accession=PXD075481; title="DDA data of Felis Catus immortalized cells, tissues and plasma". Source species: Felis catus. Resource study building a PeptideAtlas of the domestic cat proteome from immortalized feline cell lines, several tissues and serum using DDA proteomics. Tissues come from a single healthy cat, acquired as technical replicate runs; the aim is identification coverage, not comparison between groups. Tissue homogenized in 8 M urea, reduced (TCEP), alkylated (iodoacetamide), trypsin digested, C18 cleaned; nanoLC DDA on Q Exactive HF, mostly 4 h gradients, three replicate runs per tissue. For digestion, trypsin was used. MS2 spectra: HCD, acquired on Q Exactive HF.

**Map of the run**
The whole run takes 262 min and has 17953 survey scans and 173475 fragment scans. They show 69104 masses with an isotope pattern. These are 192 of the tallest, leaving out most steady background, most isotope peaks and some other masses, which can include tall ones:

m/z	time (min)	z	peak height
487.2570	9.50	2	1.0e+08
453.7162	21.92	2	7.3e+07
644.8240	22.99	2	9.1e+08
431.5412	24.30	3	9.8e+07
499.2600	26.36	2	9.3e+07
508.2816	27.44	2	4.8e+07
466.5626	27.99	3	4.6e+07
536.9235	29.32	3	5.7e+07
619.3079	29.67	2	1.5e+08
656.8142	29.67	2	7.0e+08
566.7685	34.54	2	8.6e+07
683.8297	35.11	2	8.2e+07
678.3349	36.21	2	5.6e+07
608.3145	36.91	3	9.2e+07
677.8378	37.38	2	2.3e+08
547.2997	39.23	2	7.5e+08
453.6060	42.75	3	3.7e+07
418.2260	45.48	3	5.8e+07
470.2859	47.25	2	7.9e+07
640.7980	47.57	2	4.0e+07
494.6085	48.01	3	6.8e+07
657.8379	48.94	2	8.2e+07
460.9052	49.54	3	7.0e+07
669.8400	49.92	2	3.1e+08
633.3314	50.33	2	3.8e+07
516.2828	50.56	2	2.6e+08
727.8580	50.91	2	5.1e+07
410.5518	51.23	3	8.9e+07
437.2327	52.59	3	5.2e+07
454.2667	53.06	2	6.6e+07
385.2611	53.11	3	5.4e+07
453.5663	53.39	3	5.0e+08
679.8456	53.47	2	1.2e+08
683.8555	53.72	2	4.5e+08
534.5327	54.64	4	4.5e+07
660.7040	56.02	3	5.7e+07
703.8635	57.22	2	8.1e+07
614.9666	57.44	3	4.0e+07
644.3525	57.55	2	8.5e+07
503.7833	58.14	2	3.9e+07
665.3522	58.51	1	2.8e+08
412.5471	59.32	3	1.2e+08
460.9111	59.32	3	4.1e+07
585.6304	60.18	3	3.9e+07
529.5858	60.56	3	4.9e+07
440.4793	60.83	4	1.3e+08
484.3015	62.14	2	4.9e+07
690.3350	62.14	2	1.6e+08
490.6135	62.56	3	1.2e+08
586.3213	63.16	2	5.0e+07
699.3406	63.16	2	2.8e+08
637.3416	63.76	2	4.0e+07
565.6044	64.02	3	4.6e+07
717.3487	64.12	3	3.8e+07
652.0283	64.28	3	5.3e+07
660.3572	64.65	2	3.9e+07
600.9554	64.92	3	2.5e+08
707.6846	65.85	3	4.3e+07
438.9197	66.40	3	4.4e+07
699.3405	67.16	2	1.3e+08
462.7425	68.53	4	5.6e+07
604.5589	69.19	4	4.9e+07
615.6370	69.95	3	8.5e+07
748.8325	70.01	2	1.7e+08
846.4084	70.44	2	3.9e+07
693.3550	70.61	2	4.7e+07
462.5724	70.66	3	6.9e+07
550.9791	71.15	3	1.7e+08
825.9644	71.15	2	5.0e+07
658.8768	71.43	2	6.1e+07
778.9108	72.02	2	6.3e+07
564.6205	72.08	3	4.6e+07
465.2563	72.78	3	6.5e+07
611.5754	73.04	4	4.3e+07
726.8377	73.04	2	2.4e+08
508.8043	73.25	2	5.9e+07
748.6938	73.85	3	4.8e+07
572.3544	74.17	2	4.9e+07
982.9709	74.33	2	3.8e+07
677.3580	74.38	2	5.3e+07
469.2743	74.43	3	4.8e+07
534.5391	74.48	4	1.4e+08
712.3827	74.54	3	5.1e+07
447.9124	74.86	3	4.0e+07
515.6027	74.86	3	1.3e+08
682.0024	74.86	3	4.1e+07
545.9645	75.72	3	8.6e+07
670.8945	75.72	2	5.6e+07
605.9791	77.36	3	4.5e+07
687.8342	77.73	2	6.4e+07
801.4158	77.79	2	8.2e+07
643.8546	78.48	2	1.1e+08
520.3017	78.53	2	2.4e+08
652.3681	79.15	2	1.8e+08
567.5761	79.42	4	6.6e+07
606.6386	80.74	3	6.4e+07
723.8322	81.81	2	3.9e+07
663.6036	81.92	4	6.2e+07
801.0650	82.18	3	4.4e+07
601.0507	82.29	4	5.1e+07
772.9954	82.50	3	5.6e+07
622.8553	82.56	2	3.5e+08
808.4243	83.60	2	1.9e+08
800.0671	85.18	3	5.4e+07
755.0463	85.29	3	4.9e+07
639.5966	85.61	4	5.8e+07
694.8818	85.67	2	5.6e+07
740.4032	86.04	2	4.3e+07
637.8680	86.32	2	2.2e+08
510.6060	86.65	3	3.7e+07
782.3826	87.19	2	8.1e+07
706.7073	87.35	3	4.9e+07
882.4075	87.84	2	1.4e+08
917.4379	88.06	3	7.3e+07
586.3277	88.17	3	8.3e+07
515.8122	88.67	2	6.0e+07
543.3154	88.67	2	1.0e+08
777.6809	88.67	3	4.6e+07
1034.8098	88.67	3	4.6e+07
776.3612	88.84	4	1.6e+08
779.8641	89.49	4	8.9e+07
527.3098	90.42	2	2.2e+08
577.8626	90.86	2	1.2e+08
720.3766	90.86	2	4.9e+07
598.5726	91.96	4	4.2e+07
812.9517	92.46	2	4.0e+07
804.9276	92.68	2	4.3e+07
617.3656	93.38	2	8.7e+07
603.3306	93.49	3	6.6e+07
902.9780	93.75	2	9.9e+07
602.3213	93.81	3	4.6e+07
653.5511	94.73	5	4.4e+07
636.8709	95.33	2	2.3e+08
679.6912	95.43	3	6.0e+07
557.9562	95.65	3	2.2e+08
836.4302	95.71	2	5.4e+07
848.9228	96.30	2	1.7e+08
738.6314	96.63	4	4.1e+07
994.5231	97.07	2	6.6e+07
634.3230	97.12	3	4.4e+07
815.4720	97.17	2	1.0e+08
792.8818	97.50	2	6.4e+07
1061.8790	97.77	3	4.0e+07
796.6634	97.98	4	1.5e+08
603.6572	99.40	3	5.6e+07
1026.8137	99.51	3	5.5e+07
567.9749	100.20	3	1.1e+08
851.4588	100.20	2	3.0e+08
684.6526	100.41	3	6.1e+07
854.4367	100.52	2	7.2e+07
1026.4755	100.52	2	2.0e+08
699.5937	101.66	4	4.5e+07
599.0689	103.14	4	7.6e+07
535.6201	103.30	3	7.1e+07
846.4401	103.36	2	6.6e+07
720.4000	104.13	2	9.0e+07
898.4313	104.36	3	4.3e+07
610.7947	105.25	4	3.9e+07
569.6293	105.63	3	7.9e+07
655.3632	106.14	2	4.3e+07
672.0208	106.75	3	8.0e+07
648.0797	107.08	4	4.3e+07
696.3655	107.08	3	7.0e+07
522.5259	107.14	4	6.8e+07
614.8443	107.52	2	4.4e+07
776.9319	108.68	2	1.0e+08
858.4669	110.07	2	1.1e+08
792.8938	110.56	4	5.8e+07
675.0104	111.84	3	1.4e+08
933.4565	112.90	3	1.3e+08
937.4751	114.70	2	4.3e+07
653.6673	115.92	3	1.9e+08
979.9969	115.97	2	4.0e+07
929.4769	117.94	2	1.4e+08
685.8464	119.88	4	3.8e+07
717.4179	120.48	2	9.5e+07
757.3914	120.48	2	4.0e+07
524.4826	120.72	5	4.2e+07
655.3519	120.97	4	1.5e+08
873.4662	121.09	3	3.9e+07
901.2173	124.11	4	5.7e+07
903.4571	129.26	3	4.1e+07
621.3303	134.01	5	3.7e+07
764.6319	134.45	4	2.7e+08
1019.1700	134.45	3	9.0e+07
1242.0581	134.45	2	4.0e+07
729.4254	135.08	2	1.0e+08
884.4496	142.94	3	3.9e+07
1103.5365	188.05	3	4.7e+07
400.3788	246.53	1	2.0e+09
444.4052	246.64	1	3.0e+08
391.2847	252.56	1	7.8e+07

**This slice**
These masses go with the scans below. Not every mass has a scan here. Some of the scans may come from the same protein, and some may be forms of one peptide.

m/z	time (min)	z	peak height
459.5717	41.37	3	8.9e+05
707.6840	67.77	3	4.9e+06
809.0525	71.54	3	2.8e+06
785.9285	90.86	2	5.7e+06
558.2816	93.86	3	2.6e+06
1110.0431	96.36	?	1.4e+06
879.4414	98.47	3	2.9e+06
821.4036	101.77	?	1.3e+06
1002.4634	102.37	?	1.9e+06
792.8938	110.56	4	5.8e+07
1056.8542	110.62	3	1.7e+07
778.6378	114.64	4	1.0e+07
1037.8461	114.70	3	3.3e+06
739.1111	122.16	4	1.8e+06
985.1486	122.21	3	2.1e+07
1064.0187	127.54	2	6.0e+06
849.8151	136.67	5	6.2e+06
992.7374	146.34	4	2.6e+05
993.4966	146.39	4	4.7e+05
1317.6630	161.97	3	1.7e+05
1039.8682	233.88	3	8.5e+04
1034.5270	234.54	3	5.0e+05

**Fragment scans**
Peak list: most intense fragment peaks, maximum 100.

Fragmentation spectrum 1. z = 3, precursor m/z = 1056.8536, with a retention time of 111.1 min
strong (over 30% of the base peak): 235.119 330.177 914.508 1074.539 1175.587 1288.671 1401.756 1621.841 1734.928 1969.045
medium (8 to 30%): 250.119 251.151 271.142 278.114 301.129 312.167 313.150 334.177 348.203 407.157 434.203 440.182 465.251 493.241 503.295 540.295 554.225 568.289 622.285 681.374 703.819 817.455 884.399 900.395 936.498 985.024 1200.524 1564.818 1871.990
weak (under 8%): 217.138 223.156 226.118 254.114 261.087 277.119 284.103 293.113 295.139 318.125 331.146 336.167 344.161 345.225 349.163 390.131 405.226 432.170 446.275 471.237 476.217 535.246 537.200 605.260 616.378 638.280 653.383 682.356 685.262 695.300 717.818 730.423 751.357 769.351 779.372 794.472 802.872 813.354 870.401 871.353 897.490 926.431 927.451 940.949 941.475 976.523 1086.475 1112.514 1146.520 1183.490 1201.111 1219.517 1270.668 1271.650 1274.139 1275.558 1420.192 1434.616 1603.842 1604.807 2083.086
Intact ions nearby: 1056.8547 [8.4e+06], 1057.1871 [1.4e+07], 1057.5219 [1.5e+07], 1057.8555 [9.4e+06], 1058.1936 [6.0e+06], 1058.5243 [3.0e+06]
Assignment: SKNYEFMWNPHLGYILTC(cam)PSNLGTGLR
Confidence: 0.99
Protein: Creatine kinase B-type (CKB, A0ABI7XBY7)
Peak annotations:
  223.156 int. HL-CO
  235.119 int. PH
  250.119 int. NY-CO
  251.151 int. HL
  277.119 int. EF
  278.114 int. NY
  293.113 int. YE
  301.129 int. WN
  312.167 b3-H2O
  313.150 b3-NH3
  330.177 b3
  334.177 int. LGY
  345.225 y3
  348.203 int. PHL
  349.163 int. NPH
  405.226 int. PHLG
  407.157 int. NYE
  432.170 int. MWN
  440.182 int. YEF
  446.275 y4
  471.237 int. HLGY
  476.217 b4-NH3
  493.241 b4
  503.295 y5
  535.246 int. WNPH
  554.225 int. NYEF
  568.289 int. PHLGY
  605.260 b5-NH3
  616.378 y6
  622.285 b5
  681.374 int. PHLGYI
  717.818 b11^2+
  730.423 y7
  769.351 b6
  802.872 b13^2+
  817.455 y8
  884.399 b14^2+
  900.395 b7
  914.508 y9
  936.498 y17^2+
  940.949 b15^2+
  985.024 y18^2+
  1074.539 y10
  1086.475 b8
  1175.587 y11
  1183.490 b9-NH3
  1200.524 b9
  1270.668 y12-H2O
  1271.650 y12-NH3
  1274.139 y22^2+
  1288.671 y12
  1401.756 y13
  1420.192 y24^2+
  1564.818 y14
  1603.842 y15-H2O
  1604.807 y15-NH3
  1621.841 y15
  1734.928 y16
  1871.990 y17
  1969.045 y18
  2083.086 y19

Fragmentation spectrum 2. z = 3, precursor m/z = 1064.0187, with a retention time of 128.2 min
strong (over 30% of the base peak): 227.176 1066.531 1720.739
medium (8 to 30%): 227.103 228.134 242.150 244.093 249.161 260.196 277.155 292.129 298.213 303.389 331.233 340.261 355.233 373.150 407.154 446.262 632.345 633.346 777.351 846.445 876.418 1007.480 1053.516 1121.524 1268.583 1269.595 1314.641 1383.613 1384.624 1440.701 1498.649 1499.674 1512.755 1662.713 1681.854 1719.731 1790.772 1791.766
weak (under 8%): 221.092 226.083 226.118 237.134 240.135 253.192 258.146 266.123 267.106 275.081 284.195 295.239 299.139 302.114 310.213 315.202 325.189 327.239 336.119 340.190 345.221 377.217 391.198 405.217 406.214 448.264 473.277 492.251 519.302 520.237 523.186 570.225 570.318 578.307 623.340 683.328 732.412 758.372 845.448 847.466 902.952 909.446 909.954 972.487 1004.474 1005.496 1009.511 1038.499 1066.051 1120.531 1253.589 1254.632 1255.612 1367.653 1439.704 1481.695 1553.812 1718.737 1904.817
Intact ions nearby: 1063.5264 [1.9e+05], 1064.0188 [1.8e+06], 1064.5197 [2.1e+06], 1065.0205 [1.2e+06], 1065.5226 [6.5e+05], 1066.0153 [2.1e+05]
Assignment: no confident match

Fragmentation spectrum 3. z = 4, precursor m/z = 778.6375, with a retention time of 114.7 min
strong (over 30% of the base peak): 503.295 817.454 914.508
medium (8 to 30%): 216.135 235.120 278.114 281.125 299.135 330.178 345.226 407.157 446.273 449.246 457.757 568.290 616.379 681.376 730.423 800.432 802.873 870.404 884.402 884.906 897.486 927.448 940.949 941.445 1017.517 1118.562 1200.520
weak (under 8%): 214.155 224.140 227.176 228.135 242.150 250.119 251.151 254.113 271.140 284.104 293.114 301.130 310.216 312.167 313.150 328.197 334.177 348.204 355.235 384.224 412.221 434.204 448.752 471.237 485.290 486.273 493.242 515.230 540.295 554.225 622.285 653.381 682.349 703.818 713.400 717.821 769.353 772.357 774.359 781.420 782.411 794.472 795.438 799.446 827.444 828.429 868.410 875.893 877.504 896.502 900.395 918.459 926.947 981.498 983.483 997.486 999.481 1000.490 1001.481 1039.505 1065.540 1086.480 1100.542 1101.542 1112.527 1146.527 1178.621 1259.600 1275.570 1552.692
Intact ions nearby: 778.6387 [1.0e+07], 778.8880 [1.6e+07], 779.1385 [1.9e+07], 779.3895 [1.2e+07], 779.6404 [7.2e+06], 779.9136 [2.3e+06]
Against scan 1, the neutral mass is about 57.02 Da lighter. Shared peaks include scan 1's b15^2+, y3, y4, y5, y6, y7, y8 and y9. Shifted by that mass: that scan's y10 to 1017.517, y11 to 1118.562.
Assignment: SKNYEFMWNPHLGYILTCPSNLGTGLR
Confidence: 0.99
Protein: Creatine kinase B-type (CKB, A0ABI7XBY7)
Peak annotations:
  216.135 b2
  227.176 int. IL
  228.135 int. NL
  235.120 int. PH
  250.119 int. NY-CO
  251.151 int. HL
  278.114 int. NY
  281.125 int. PSN-H2O
  293.114 int. YE
  299.135 int. PSN
  301.130 int. WN
  312.167 b3-H2O
  313.150 b3-NH3
  328.197 y3-NH3
  330.178 b3
  334.177 int. LGY
  345.226 y3
  348.204 int. PHL
  407.157 int. NYE
  412.221 int. PSNL
  446.273 y4
  448.752 y9-H2O^2+
  449.246 y9-NH3^2+
  457.757 y9^2+
  471.237 int. HLGY
  486.273 y5-NH3
  493.242 b4
  503.295 y5
  554.225 int. NYEF
  568.290 int. PHLGY
  616.379 y6
  622.285 b5
  681.376 int. PHLGYI
  713.400 y7-NH3
  717.821 b11^2+
  730.423 y7
  769.353 b6
  774.359 b12^2+
  799.446 y8-H2O
  800.432 y8-NH3
  802.873 b13^2+
  817.454 y8
  875.893 b14-NH3^2+
  884.402 b14^2+
  884.906 b14^2+ isotope
  896.502 y9-H2O
  897.486 y9-NH3
  900.395 b7
  914.508 y9
  940.949 b15^2+
  941.445 b15^2+ isotope
  997.486 b16^2+
  1000.490 y10-NH3
  1017.517 y10
  1039.505 b17-NH3^2+
  1086.480 b8
  1101.542 y11-NH3
  1118.562 y11
  1200.520 b9

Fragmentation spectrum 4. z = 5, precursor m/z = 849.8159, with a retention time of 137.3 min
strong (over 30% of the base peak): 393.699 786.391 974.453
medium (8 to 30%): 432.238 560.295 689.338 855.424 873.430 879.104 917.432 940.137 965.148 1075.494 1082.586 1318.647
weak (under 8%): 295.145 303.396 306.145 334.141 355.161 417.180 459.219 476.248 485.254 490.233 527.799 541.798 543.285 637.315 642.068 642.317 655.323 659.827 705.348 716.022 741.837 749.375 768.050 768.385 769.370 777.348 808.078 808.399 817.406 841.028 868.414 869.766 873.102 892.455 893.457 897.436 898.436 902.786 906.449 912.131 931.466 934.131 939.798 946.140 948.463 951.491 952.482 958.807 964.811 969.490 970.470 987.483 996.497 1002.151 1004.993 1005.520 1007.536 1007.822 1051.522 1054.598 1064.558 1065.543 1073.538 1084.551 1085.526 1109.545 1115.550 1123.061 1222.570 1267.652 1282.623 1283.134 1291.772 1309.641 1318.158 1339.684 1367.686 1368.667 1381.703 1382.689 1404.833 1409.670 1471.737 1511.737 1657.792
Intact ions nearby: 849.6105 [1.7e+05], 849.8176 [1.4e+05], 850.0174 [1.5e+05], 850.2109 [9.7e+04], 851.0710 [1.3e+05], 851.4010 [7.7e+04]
Assignment: EKERPEISLPSDFEHTIHVGFDAVTGEFTGMPEQWAR as its M+2 isotope
Confidence: 0.99
Protein: non-specific serine/threonine protein kinase (PAK1, A0ABI8AHK4)
Peak annotations:
  306.145 int. FTG
  334.141 int. FDA
  355.161 int. PEQ
  393.699 y6^2+
  432.238 y3
  459.219 y7^2+
  476.248 b8-H2O^2+
  485.254 b8^2+
  541.798 b9^2+
  543.285 b4
  560.295 y4
  689.338 y5
  716.022 b18^3+
  768.050 b20^3+
  768.385 y6-H2O
  769.370 b6
  786.391 y6
  855.424 b22^3+
  879.104 b23^3+
  912.131 b24^3+
  917.432 y7
  948.463 b16^2+
  951.491 b8-H2O
  952.482 b8-NH3
  964.811 b26^3+
  965.148 b26^3+ isotope
  969.490 b8
  974.453 y8
  996.497 b17-NH3^2+
  1004.993 b17^2+
  1007.822 b27^3+
  1064.558 b9-H2O
  1065.543 b9-NH3
  1073.538 b18^2+
  1075.494 y9
  1082.586 b9
  1109.545 b30^3+
  1123.061 b19^2+
  1222.570 y10
  1282.623 b22^2+
  1283.134 b22^2+ isotope
  1309.641 b23-NH3^2+
  1318.158 b23^2+
  1367.686 b24^2+
  1381.703 b12
  1409.670 b25-NH3^2+
  1511.737 b13-NH3
  1657.792 b14

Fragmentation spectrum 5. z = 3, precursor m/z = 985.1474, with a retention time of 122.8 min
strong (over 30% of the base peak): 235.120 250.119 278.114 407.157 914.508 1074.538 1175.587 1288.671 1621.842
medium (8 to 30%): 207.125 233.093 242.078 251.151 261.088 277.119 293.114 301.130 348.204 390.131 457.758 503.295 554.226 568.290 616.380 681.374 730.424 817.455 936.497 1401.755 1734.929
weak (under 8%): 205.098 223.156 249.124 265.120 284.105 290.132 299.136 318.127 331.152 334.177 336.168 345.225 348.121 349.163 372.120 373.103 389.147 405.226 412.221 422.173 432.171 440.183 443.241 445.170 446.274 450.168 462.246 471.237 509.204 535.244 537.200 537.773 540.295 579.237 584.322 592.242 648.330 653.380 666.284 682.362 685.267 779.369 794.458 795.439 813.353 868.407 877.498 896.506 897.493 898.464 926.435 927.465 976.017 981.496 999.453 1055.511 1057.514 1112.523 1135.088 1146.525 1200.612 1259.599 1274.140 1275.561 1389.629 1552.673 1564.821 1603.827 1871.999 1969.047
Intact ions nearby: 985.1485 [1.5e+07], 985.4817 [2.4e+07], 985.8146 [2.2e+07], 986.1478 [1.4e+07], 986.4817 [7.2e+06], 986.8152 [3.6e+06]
Compared with scan 3, the neutral mass is about 158.10 Da lighter. Shared peaks include scan 3's y3, y4, y5, y6, y7, y8, y9 and y9^2+.
Assignment: NYEFMWNPHLGYILTC(cam)PSNLGTGLR
Confidence: 0.99
Protein: Creatine kinase B-type (CKB, A0ABI7XBY7)
Peak annotations:
  207.125 int. PH-CO
  223.156 int. HL-CO
  235.120 int. PH
  249.124 int. EF-CO
  250.119 a2
  251.151 int. HL
  261.088 b2-NH3
  265.120 int. YE-CO
  277.119 int. EF
  278.114 b2
  290.132 int. MW-CO
  293.114 int. YE
  299.136 int. PSN
  301.130 int. WN
  318.127 int. MW
  334.177 int. LGY
  345.225 y3
  348.204 int. PHL
  349.163 int. NPH
  389.147 b3-H2O
  390.131 b3-NH3
  405.226 int. PHLG
  407.157 b3
  412.221 int. PSNL
  422.173 int. YEF-H2O
  432.171 int. MWN
  440.183 int. YEF
  446.274 y4
  457.758 y9^2+
  462.246 int. NPHL
  471.237 int. HLGY
  503.295 y5
  535.244 int. WNPH
  537.200 b4-NH3
  537.773 y10^2+
  554.226 b4
  568.290 int. PHLGY
  579.237 int. FMWN
  616.380 y6
  681.374 int. PHLGYI
  685.267 b5
  730.424 y7
  817.455 y8
  896.506 y9-H2O
  914.508 y9
  936.497 y17^2+
  976.017 y18-H2O^2+
  1057.514 y10-NH3
  1074.538 y10
  1135.088 y20^2+
  1175.587 y11
  1200.612 y21^2+
  1274.140 y22^2+
  1288.671 y12
  1401.755 y13
  1552.673 b12
  1564.821 y14
  1603.827 y15-H2O
  1621.842 y15
  1734.929 y16
  1871.999 y17
  1969.047 y18

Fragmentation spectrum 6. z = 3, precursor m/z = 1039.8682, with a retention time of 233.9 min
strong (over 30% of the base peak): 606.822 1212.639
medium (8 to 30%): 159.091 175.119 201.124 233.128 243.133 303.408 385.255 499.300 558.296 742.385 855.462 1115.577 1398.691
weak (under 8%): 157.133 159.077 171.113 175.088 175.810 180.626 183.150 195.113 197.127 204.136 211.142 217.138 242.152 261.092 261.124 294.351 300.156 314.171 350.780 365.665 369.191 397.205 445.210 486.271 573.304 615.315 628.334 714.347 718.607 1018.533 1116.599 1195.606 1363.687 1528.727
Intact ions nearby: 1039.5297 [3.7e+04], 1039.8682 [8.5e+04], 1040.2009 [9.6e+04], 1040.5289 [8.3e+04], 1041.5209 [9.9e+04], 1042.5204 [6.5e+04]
Assignment: VDIWSLGIM(ox)AIEM(ox)VEGEPPYLNENPLR
Confidence: 0.85
Protein: a variant or close relative of non-specific serine/threonine protein kinase (PAK1, A0ABI8AHK4)
Peak annotations:
  159.091 imm W
  171.113 int. LG
  175.119 y1
  183.150 int. PL-CO
  195.113 int. PP
  201.124 int. SL
  211.142 int. PL
  233.128 int. PY-CO
  243.133 int. IE
  261.124 int. PY
  314.171 int. AIE
  385.255 y3
  499.300 y4
  558.296 y9^2+
  606.822 y10^2+
  628.334 y5
  714.347 int. PPYLNE
  742.385 y6
  855.462 y7
  1018.533 y8
  1115.577 y9
  1195.606 y10-NH3
  1212.639 y10
  1398.691 y12

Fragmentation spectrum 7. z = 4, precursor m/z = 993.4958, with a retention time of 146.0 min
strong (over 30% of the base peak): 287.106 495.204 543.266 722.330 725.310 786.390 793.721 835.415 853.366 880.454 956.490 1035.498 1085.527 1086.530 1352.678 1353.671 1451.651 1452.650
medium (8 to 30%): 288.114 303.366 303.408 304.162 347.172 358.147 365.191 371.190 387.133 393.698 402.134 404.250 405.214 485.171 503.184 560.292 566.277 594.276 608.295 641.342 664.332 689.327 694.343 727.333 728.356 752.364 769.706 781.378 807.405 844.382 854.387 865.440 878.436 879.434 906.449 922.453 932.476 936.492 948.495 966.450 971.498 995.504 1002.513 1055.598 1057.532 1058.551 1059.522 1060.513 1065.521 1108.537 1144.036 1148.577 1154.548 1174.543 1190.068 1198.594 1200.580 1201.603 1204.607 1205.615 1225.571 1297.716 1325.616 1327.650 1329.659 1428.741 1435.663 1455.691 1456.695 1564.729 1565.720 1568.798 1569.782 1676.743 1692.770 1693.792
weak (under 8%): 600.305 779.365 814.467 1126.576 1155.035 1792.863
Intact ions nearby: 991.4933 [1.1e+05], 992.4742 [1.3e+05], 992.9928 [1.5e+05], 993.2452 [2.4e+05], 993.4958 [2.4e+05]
Assignment: ERPEISLPSDFEHTIHVGFDAVTGEFTGIPEQWAR as its M+3 isotope
Confidence: 0.60
Protein: a variant or close relative of non-specific serine/threonine protein kinase (PAK1, A0ABI8AHK4), if the peptide is right
Peak annotations:
  304.162 b5-H2O^2+
  365.191 b3-H2O
  393.698 y6^2+
  543.266 y4-NH3
  560.292 y4
  608.295 b5-NH3
  689.327 y5
  694.343 b6-H2O
  769.706 b20^3+
  786.390 y6
  956.490 y8
  1057.532 y9
  1204.607 y10
  1205.615 y10 isotope

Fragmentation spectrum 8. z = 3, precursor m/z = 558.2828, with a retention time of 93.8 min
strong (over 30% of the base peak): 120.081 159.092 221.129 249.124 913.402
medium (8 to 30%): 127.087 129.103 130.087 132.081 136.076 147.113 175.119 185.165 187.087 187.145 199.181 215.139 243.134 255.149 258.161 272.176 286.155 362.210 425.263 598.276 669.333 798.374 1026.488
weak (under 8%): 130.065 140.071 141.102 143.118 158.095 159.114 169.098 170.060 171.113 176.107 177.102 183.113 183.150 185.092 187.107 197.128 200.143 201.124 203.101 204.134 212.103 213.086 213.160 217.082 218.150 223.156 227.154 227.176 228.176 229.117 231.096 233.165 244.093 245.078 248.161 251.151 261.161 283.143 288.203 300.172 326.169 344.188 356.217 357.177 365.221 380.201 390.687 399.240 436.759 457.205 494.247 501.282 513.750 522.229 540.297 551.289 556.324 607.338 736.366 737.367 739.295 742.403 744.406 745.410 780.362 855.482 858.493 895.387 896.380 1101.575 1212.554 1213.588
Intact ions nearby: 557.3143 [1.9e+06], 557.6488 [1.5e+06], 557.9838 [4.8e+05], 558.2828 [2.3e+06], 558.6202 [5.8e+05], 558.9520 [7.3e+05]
Assignment: TFLVWIN(deam)EEDHLR
Confidence: 0.99
Protein: Creatine kinase B-type (CKB, A0ABI7XBY7)
Peak annotations:
  120.081 imm F
  158.095 y1-NH3
  159.092 imm W
  175.119 y1
  185.165 int. LV-CO
  201.124 int. IN(deam)-CO
  213.160 int. LV
  217.082 int. N(deam)E-CO
  221.129 a2
  223.156 int. HL-CO
  229.117 int. IN(deam)
  233.165 int. FL-CO
  245.078 int. N(deam)E
  249.124 b2
  251.151 int. HL
  258.161 int. VW-CO
  261.161 int. FL
  272.176 int. WI-CO
  286.155 int. VW
  288.203 y2
  300.172 int. WI
  326.169 y5-H2O^2+
  362.210 b3
  390.687 y6-H2O^2+
  399.240 int. LVW
  425.263 y3
  457.205 y7^2+
  513.750 y8^2+
  598.276 y9-NH3^2+
  669.333 y5
  780.362 y6-H2O
  798.374 y6
  895.387 y7-H2O
  896.380 y7-NH3
  913.402 y7
  1026.488 y8

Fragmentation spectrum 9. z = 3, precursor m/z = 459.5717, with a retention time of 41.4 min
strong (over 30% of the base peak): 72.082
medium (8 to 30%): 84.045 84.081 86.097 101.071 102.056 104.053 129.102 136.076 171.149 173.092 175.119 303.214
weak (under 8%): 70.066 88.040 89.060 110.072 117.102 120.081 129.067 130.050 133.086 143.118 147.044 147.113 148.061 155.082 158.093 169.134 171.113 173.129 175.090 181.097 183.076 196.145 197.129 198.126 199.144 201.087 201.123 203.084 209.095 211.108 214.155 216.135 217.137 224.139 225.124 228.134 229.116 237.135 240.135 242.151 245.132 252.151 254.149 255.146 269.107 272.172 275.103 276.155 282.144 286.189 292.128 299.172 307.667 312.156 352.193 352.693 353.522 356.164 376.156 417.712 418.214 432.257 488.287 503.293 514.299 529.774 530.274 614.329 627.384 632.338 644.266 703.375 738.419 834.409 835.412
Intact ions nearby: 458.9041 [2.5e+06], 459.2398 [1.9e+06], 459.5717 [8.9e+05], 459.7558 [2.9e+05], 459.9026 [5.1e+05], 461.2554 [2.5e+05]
Assignment: M(ox)AAEALAAEAVASR
Confidence: 0.90
Protein: threonine--tRNA ligase (TARS3, A0ABI7WEL2)
Peak annotations:
  72.082 imm V
  84.045 imm E-H2O
  86.097 imm L/I
  102.056 imm E
  104.053 imm M
  155.082 b2-CH4SO
  158.093 y1-NH3
  175.119 y1
  242.151 int. AVA
  252.151 y5^2+
  307.667 y6-H2O^2+
  352.193 y7^2+
  432.257 y4
  503.293 y5
  614.329 y6-H2O
  632.338 y6
  703.375 y7

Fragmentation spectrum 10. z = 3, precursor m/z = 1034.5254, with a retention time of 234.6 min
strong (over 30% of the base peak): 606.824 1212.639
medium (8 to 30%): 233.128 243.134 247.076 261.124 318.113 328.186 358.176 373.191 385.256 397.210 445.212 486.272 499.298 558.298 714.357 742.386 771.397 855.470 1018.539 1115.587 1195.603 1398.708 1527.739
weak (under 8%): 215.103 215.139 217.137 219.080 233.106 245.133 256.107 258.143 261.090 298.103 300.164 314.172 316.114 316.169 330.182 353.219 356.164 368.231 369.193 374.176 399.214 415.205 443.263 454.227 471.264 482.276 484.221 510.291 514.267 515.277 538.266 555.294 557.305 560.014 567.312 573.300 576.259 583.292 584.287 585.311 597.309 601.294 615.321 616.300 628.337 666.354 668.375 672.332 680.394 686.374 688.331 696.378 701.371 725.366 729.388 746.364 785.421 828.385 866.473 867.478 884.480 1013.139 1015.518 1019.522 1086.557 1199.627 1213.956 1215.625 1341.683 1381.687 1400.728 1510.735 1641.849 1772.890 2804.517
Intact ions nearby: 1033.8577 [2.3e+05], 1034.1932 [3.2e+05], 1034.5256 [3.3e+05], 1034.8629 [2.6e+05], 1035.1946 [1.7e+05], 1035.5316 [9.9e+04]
Relative to scan 6, this peptide measures about 16.03 Da lighter. Shared peaks include that scan's y6, y7, y8, y9, y9^2+, y10, y10^2+ and y12.
Assignment: VDIWSLGIMAIEM(ox)VEGEPPYLNENPLR
Confidence: 0.95
Protein: a variant or close relative of non-specific serine/threonine protein kinase (PAK1, A0ABI8AHK4)
Peak annotations:
  215.103 b2
  215.139 int. IE-CO
  217.137 int. IM-CO
  233.128 int. PY-CO
  243.134 int. IE
  245.133 int. IM
  258.143 int. SLG
  261.124 int. PY
  298.103 int. EGE-H2O
  314.172 int. AIE
  316.114 int. EGE
  316.169 int. IMA
  328.186 b3
  358.176 int. PPY
  368.231 y3-NH3
  373.191 int. GIMA
  385.256 y3
  445.212 int. MAIE
  454.227 int. ENPL
  471.264 int. PPYL
  482.276 y4-NH3
  486.272 a4
  499.298 y4
  514.267 b4
  558.298 y9^2+
  573.300 a5
  583.292 b5-H2O
  601.294 b5
  606.824 y10^2+
  628.337 y5
  696.378 b6-H2O
  725.366 y6-NH3
  742.386 y6
  771.397 b7
  855.470 y7
  866.473 b8-H2O
  867.478 b8-H2O isotope
  884.480 b8
  1015.518 b9
  1018.539 y8
  1086.557 b10
  1115.587 y9
  1195.603 y10-NH3
  1199.627 b11
  1212.639 y10
  1341.683 y11
  1381.687 y12-NH3
  1398.708 y12
  1510.735 y13-NH3
  1527.739 y13

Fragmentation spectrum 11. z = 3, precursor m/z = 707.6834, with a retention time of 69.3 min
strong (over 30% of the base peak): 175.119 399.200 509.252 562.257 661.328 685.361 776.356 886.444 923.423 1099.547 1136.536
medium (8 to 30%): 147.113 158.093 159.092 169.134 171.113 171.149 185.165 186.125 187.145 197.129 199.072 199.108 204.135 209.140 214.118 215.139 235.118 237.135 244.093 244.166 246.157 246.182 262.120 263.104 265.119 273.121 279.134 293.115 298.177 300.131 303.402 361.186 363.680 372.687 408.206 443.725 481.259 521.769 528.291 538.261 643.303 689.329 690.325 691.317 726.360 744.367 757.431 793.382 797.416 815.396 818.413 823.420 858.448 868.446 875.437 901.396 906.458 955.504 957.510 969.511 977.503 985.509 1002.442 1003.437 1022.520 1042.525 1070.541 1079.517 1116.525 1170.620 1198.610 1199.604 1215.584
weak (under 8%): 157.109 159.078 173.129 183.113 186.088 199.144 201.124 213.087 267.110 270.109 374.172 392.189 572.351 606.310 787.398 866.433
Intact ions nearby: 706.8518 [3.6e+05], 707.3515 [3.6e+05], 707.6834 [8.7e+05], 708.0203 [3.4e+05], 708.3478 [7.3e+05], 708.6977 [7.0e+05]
Assignment: RGTGGVDTAAVGGVFDVSNADR
Confidence: 0.99
Protein: Creatine kinase B-type (CKB, A0ABI7XBY7)
Peak annotations:
  157.109 y1-H2O
  158.093 b3^2+
  159.078 int. GT
  171.113 int. AV
  175.119 y1
  186.088 int. NA
  214.118 int. GGV
  263.104 int. FD
  273.121 y2-NH3
  361.186 y3
  363.680 b8-H2O^2+
  372.687 b8^2+
  399.200 b9-H2O^2+
  408.206 b9^2+
  443.725 b10^2+
  521.769 b12^2+
  528.291 b6
  562.257 y5
  661.328 y6
  726.360 b8-H2O
  744.367 b8
  776.356 y7
  815.396 b9
  858.448 a10
  866.433 y18-H2O^2+
  875.437 y18^2+
  886.444 b10
  923.423 y8
  957.510 a11
  985.509 b11
  1042.525 b12
  1079.517 y10
  1099.547 b13
  1136.536 y11
  1170.620 a14
  1198.610 b14

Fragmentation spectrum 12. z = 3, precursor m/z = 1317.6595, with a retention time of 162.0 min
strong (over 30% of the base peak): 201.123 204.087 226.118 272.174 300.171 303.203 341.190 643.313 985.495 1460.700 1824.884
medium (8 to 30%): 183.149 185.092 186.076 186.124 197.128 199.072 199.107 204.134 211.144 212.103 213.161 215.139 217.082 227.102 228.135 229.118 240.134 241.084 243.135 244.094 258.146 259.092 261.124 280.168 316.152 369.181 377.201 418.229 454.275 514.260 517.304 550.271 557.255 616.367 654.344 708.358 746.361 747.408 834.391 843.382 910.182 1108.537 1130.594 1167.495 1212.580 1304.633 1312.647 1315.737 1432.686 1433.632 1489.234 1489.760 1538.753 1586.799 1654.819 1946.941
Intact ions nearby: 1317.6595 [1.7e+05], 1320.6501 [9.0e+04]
Assignment: RGTGGVDTAAVGGVFDVSNADRLGFSEVELVQMVVDGVK
Confidence: 0.90
Protein: Creatine kinase B-type (CKB, A0ABI7XBY7)
Peak annotations:
  228.135 int. AVG
  300.171 y6-NH3^2+
  303.203 y3
  418.229 y4
  517.304 y5
  550.271 b13^2+
  616.367 y6
  643.313 b7
  747.408 y7
  985.495 b11
  1108.537 b23^2+
  1315.737 y12
  1432.686 b29^2+
  1460.700 b16
  1489.234 b30^2+
  1538.753 b31^2+
  1654.819 y32^2+
  1824.884 b36^2+
  1946.941 b21

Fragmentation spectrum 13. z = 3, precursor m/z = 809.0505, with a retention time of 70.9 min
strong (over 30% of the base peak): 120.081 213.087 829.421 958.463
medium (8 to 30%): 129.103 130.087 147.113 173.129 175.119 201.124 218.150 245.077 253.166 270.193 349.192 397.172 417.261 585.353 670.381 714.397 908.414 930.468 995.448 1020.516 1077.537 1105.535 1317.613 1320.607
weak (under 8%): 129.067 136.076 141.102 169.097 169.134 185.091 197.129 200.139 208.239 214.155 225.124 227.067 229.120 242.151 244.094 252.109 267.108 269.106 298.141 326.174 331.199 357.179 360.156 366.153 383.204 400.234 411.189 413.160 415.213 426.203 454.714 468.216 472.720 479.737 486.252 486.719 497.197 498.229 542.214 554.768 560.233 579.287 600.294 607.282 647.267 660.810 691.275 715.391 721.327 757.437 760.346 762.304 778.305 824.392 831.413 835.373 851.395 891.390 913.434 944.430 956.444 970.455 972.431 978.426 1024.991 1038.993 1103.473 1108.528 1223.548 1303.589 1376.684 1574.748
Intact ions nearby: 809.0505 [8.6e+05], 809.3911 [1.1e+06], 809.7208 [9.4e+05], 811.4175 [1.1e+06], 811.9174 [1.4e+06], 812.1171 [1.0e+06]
Assignment: LRFPAEDEFPDLSGHNNHMAK
Confidence: 0.99
Protein: Creatine kinase B-type (CKB, A0ABI7XBY7)
Peak annotations:
  120.081 imm F
  129.103 y1-H2O
  130.087 y1-NH3
  141.102 int. PA-CO
  147.113 y1
  169.097 int. PA
  185.091 int. PD-CO
  200.139 y2-H2O
  201.124 y2-NH3
  213.087 int. PD
  218.150 y2
  227.067 int. ED-H2O
  229.120 int. DL
  245.077 int. ED
  252.109 int. HN
  253.166 b2-NH3
  269.106 int. HM
  270.193 b2
  298.141 int. PAE
  326.174 int. PDL
  349.192 y3
  360.156 int. FPD
  366.153 int. HNN
  400.234 b3-NH3
  415.213 b7^2+
  417.261 b3
  426.203 y7^2+
  454.714 y8^2+
  479.737 b8^2+
  486.252 y4
  497.197 int. NNHM
  498.229 y9^2+
  542.214 int. PAEDE
  554.768 y10^2+
  585.353 b5
  600.294 y5
  607.282 int. PDLSGH
  660.810 y12^2+
  714.397 b6
  829.421 b7
  851.395 y7
  891.390 y8-NH3
  908.414 y8
  913.434 b16^2+
  930.468 a8
  958.463 b8
  970.455 b17^2+
  978.426 y9-NH3
  995.448 y9
  1038.993 b18^2+
  1077.537 a9
  1105.535 b9
  1108.528 y10
  1223.548 y11
  1303.589 y12-NH3
  1317.613 b11
  1320.607 y12
  1574.748 b14

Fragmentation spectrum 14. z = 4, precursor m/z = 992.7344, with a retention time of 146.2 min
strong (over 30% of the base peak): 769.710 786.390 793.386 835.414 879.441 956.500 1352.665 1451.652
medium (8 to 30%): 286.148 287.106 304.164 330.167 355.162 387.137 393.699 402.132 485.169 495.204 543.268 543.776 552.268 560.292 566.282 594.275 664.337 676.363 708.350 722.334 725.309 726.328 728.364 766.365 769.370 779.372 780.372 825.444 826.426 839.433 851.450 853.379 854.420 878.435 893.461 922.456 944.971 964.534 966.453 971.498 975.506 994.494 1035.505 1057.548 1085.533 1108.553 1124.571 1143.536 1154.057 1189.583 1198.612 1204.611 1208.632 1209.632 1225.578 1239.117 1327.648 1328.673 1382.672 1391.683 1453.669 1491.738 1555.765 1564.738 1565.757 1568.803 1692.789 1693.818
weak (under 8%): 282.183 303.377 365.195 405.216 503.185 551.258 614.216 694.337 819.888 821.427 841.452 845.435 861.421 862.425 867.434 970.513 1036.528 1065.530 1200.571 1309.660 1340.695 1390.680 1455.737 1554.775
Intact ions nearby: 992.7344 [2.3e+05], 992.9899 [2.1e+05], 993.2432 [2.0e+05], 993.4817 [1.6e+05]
Assignment: ERPEISLPSDFEHTIHVGFDAVTGEFTGIPEQWAR
Confidence: 0.90
Protein: a variant or close relative of non-specific serine/threonine protein kinase (PAK1, A0ABI8AHK4)
Peak annotations:
  286.148 b2
  304.164 b5-H2O^2+
  330.167 int. EIS
  355.162 int. PEQ
  365.195 b3-H2O
  393.699 y6^2+
  543.268 y4-NH3
  560.292 y4
  769.370 b13^2+
  769.710 b20^3+
  786.390 y6
  793.386 b21^3+
  819.888 b14^2+
  825.444 b7
  867.434 b15-H2O^2+
  944.971 b16^2+
  956.500 y8
  994.494 b17^2+
  1057.548 y9
  1124.571 b10
  1154.057 b20^2+
  1189.583 b21^2+
  1204.611 y10
  1239.117 b22^2+
  1382.672 b25^2+
  1390.680 y12
  1391.683 y12 isotope
  1491.738 y13

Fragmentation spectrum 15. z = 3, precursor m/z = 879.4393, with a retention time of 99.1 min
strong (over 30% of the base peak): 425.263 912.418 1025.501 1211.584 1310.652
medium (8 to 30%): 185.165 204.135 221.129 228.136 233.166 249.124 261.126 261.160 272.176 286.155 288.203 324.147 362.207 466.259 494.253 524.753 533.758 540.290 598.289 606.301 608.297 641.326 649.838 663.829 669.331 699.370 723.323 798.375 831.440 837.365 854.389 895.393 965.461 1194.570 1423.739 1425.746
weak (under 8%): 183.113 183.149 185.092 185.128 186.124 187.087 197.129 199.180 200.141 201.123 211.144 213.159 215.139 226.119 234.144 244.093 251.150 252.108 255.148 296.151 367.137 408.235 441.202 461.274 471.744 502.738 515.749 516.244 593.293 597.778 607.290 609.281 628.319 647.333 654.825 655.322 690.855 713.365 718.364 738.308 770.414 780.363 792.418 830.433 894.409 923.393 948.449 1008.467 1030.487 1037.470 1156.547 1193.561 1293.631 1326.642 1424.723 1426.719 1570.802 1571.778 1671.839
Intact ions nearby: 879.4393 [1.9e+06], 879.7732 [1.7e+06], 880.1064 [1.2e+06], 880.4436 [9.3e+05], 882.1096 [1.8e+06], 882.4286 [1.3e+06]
Against scan 8, the neutral mass is about 963.47 Da heavier. Recurring here: scan 8's y2, y3, y5 and y6.
Assignment: GIWHNDNKTFLVWINEEDHLR
Confidence: 0.99
Protein: Creatine kinase B-type (CKB, A0ABI7XBY7)
Peak annotations:
  185.165 int. LV-CO
  200.141 int. IN-CO
  213.159 int. LV
  221.129 int. TF-CO
  228.136 int. IN
  233.166 int. FL-CO
  244.093 int. NE
  249.124 int. TF
  251.150 int. HL
  252.108 int. HN
  261.160 int. FL
  286.155 int. VW
  288.203 y2
  296.151 int. WH-CO
  324.147 int. WH
  362.207 int. TFL
  367.137 int. HND
  408.235 y3-NH3
  425.263 y3
  461.274 int. TFLV
  466.259 a4
  494.253 b4
  524.753 b9-H2O^2+
  533.758 b9^2+
  540.290 y4
  597.778 y9-NH3^2+
  598.289 b10-H2O^2+
  606.301 y9^2+
  607.290 b10^2+
  608.297 b5
  654.825 b11-H2O^2+
  655.322 b11-NH3^2+
  663.829 b11^2+
  669.331 y5
  713.365 b12^2+
  723.323 b6
  780.363 y6-H2O
  798.375 y6
  837.365 b7
  894.409 y7-H2O
  895.393 y7-NH3
  912.418 y7
  965.461 b8
  1008.467 y8-NH3
  1025.501 y8
  1193.561 y9-H2O
  1211.584 y9
  1293.631 y10-NH3
  1310.652 y10
  1423.739 y11
  1570.802 y12
  1671.839 y13

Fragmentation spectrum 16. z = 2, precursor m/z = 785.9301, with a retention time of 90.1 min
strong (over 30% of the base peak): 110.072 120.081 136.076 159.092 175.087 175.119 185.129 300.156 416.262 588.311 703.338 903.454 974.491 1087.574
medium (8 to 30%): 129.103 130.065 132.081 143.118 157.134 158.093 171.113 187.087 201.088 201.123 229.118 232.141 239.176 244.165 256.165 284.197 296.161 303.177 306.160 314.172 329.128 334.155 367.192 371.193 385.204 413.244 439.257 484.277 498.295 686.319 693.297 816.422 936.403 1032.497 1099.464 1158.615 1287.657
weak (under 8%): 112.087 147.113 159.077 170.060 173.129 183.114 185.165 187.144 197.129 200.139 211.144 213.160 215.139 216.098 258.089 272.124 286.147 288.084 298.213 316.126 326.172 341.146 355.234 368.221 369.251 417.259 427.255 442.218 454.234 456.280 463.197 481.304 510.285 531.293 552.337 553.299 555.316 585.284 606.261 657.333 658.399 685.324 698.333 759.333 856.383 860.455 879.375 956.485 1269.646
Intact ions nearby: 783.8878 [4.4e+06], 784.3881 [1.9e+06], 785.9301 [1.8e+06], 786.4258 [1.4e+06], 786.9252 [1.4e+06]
Assignment: LAVEALASLDGDLAGR
Confidence: 0.99
Protein: Creatine kinase B-type (CKB, A0ABI7XBY7)
Peak annotations:
  112.087 imm R-NH3
  143.118 int. AV-CO
  157.134 a2
  158.093 y1-NH3
  159.077 int. AS
  171.113 int. AV
  173.129 int. SL-CO
  175.119 y1
  183.114 int. SL-H2O
  185.129 b2
  201.088 int. EA
  201.123 int. SL
  229.118 int. VE
  232.141 y2
  256.165 int. ALA
  284.197 b3
  288.084 int. DGD
  296.161 int. EAL-H2O
  300.156 int. AVE
  303.177 y3
  314.172 int. EAL
  371.193 int. AVEA
  413.244 b4
  416.262 y4
  456.280 a5
  484.277 b5
  531.293 y5
  588.311 y6
  685.324 y7-H2O
  703.338 y7
  816.422 y8
  903.454 y9
  956.485 y10-H2O
  974.491 y10
  1087.574 y11
  1158.615 y12
  1269.646 y13-H2O
  1287.657 y13

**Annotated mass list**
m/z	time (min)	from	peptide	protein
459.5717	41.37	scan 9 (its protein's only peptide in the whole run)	M(ox)AAEALAAEAVASR	TARS3 (rests on one peptide)
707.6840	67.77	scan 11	RGTGGVDTAAVGGVFDVSNADR	CKB
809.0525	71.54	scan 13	LRFPAEDEFPDLSGHNNHMAK	CKB
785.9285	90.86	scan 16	LAVEALASLDGDLAGR	CKB
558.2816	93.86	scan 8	TFLVWIN(deam)EEDHLR	CKB
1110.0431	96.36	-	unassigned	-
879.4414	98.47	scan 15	GIWHNDNKTFLVWINEEDHLR	CKB
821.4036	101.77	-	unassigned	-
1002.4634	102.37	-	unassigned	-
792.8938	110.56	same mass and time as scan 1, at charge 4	SKNYEFMWNPHLGYILTC(cam)PSNLGTGLR	CKB
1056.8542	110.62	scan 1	SKNYEFMWNPHLGYILTC(cam)PSNLGTGLR	CKB
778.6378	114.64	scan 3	SKNYEFMWNPHLGYILTCPSNLGTGLR	CKB
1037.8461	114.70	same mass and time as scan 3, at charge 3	SKNYEFMWNPHLGYILTCPSNLGTGLR	CKB
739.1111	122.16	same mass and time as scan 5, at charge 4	NYEFMWNPHLGYILTC(cam)PSNLGTGLR	CKB
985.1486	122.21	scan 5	NYEFMWNPHLGYILTC(cam)PSNLGTGLR	CKB
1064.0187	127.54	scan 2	unassigned	-
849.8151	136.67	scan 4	EKERPEISLPSDFEHTIHVGFDAVTGEFTGMPEQWAR as its M+2 isotope	PAK1
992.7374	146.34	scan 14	ERPEISLPSDFEHTIHVGFDAVTGEFTGIPEQWAR	a variant or close relative of PAK1
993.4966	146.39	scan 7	ERPEISLPSDFEHTIHVGFDAVTGEFTGIPEQWAR as its M+3 isotope (uncertain)	a variant or close relative of PAK1, if the peptide is right
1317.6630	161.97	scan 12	RGTGGVDTAAVGGVFDVSNADRLGFSEVELVQMVVDGVK	CKB
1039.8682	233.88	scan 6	VDIWSLGIM(ox)AIEM(ox)VEGEPPYLNENPLR	a variant or close relative of PAK1
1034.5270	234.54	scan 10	VDIWSLGIMAIEM(ox)VEGEPPYLNENPLR	a variant or close relative of PAK1

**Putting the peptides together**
- Scans 1, 3, 5, 8, 11, 12, 13, 15 and 16: 8 peptides of Creatine kinase B-type (CKB, A0ABI7XBY7). These scans cover residues 95-115, 240-255, 299-319, 349-375 and 403-441 of its 464 residues.
- Scans 4, 6, 10 and 14: 3 peptides of non-specific serine/threonine protein kinase (PAK1, A0ABI8AHK4) or of its close relatives. Scan 7 may belong here too.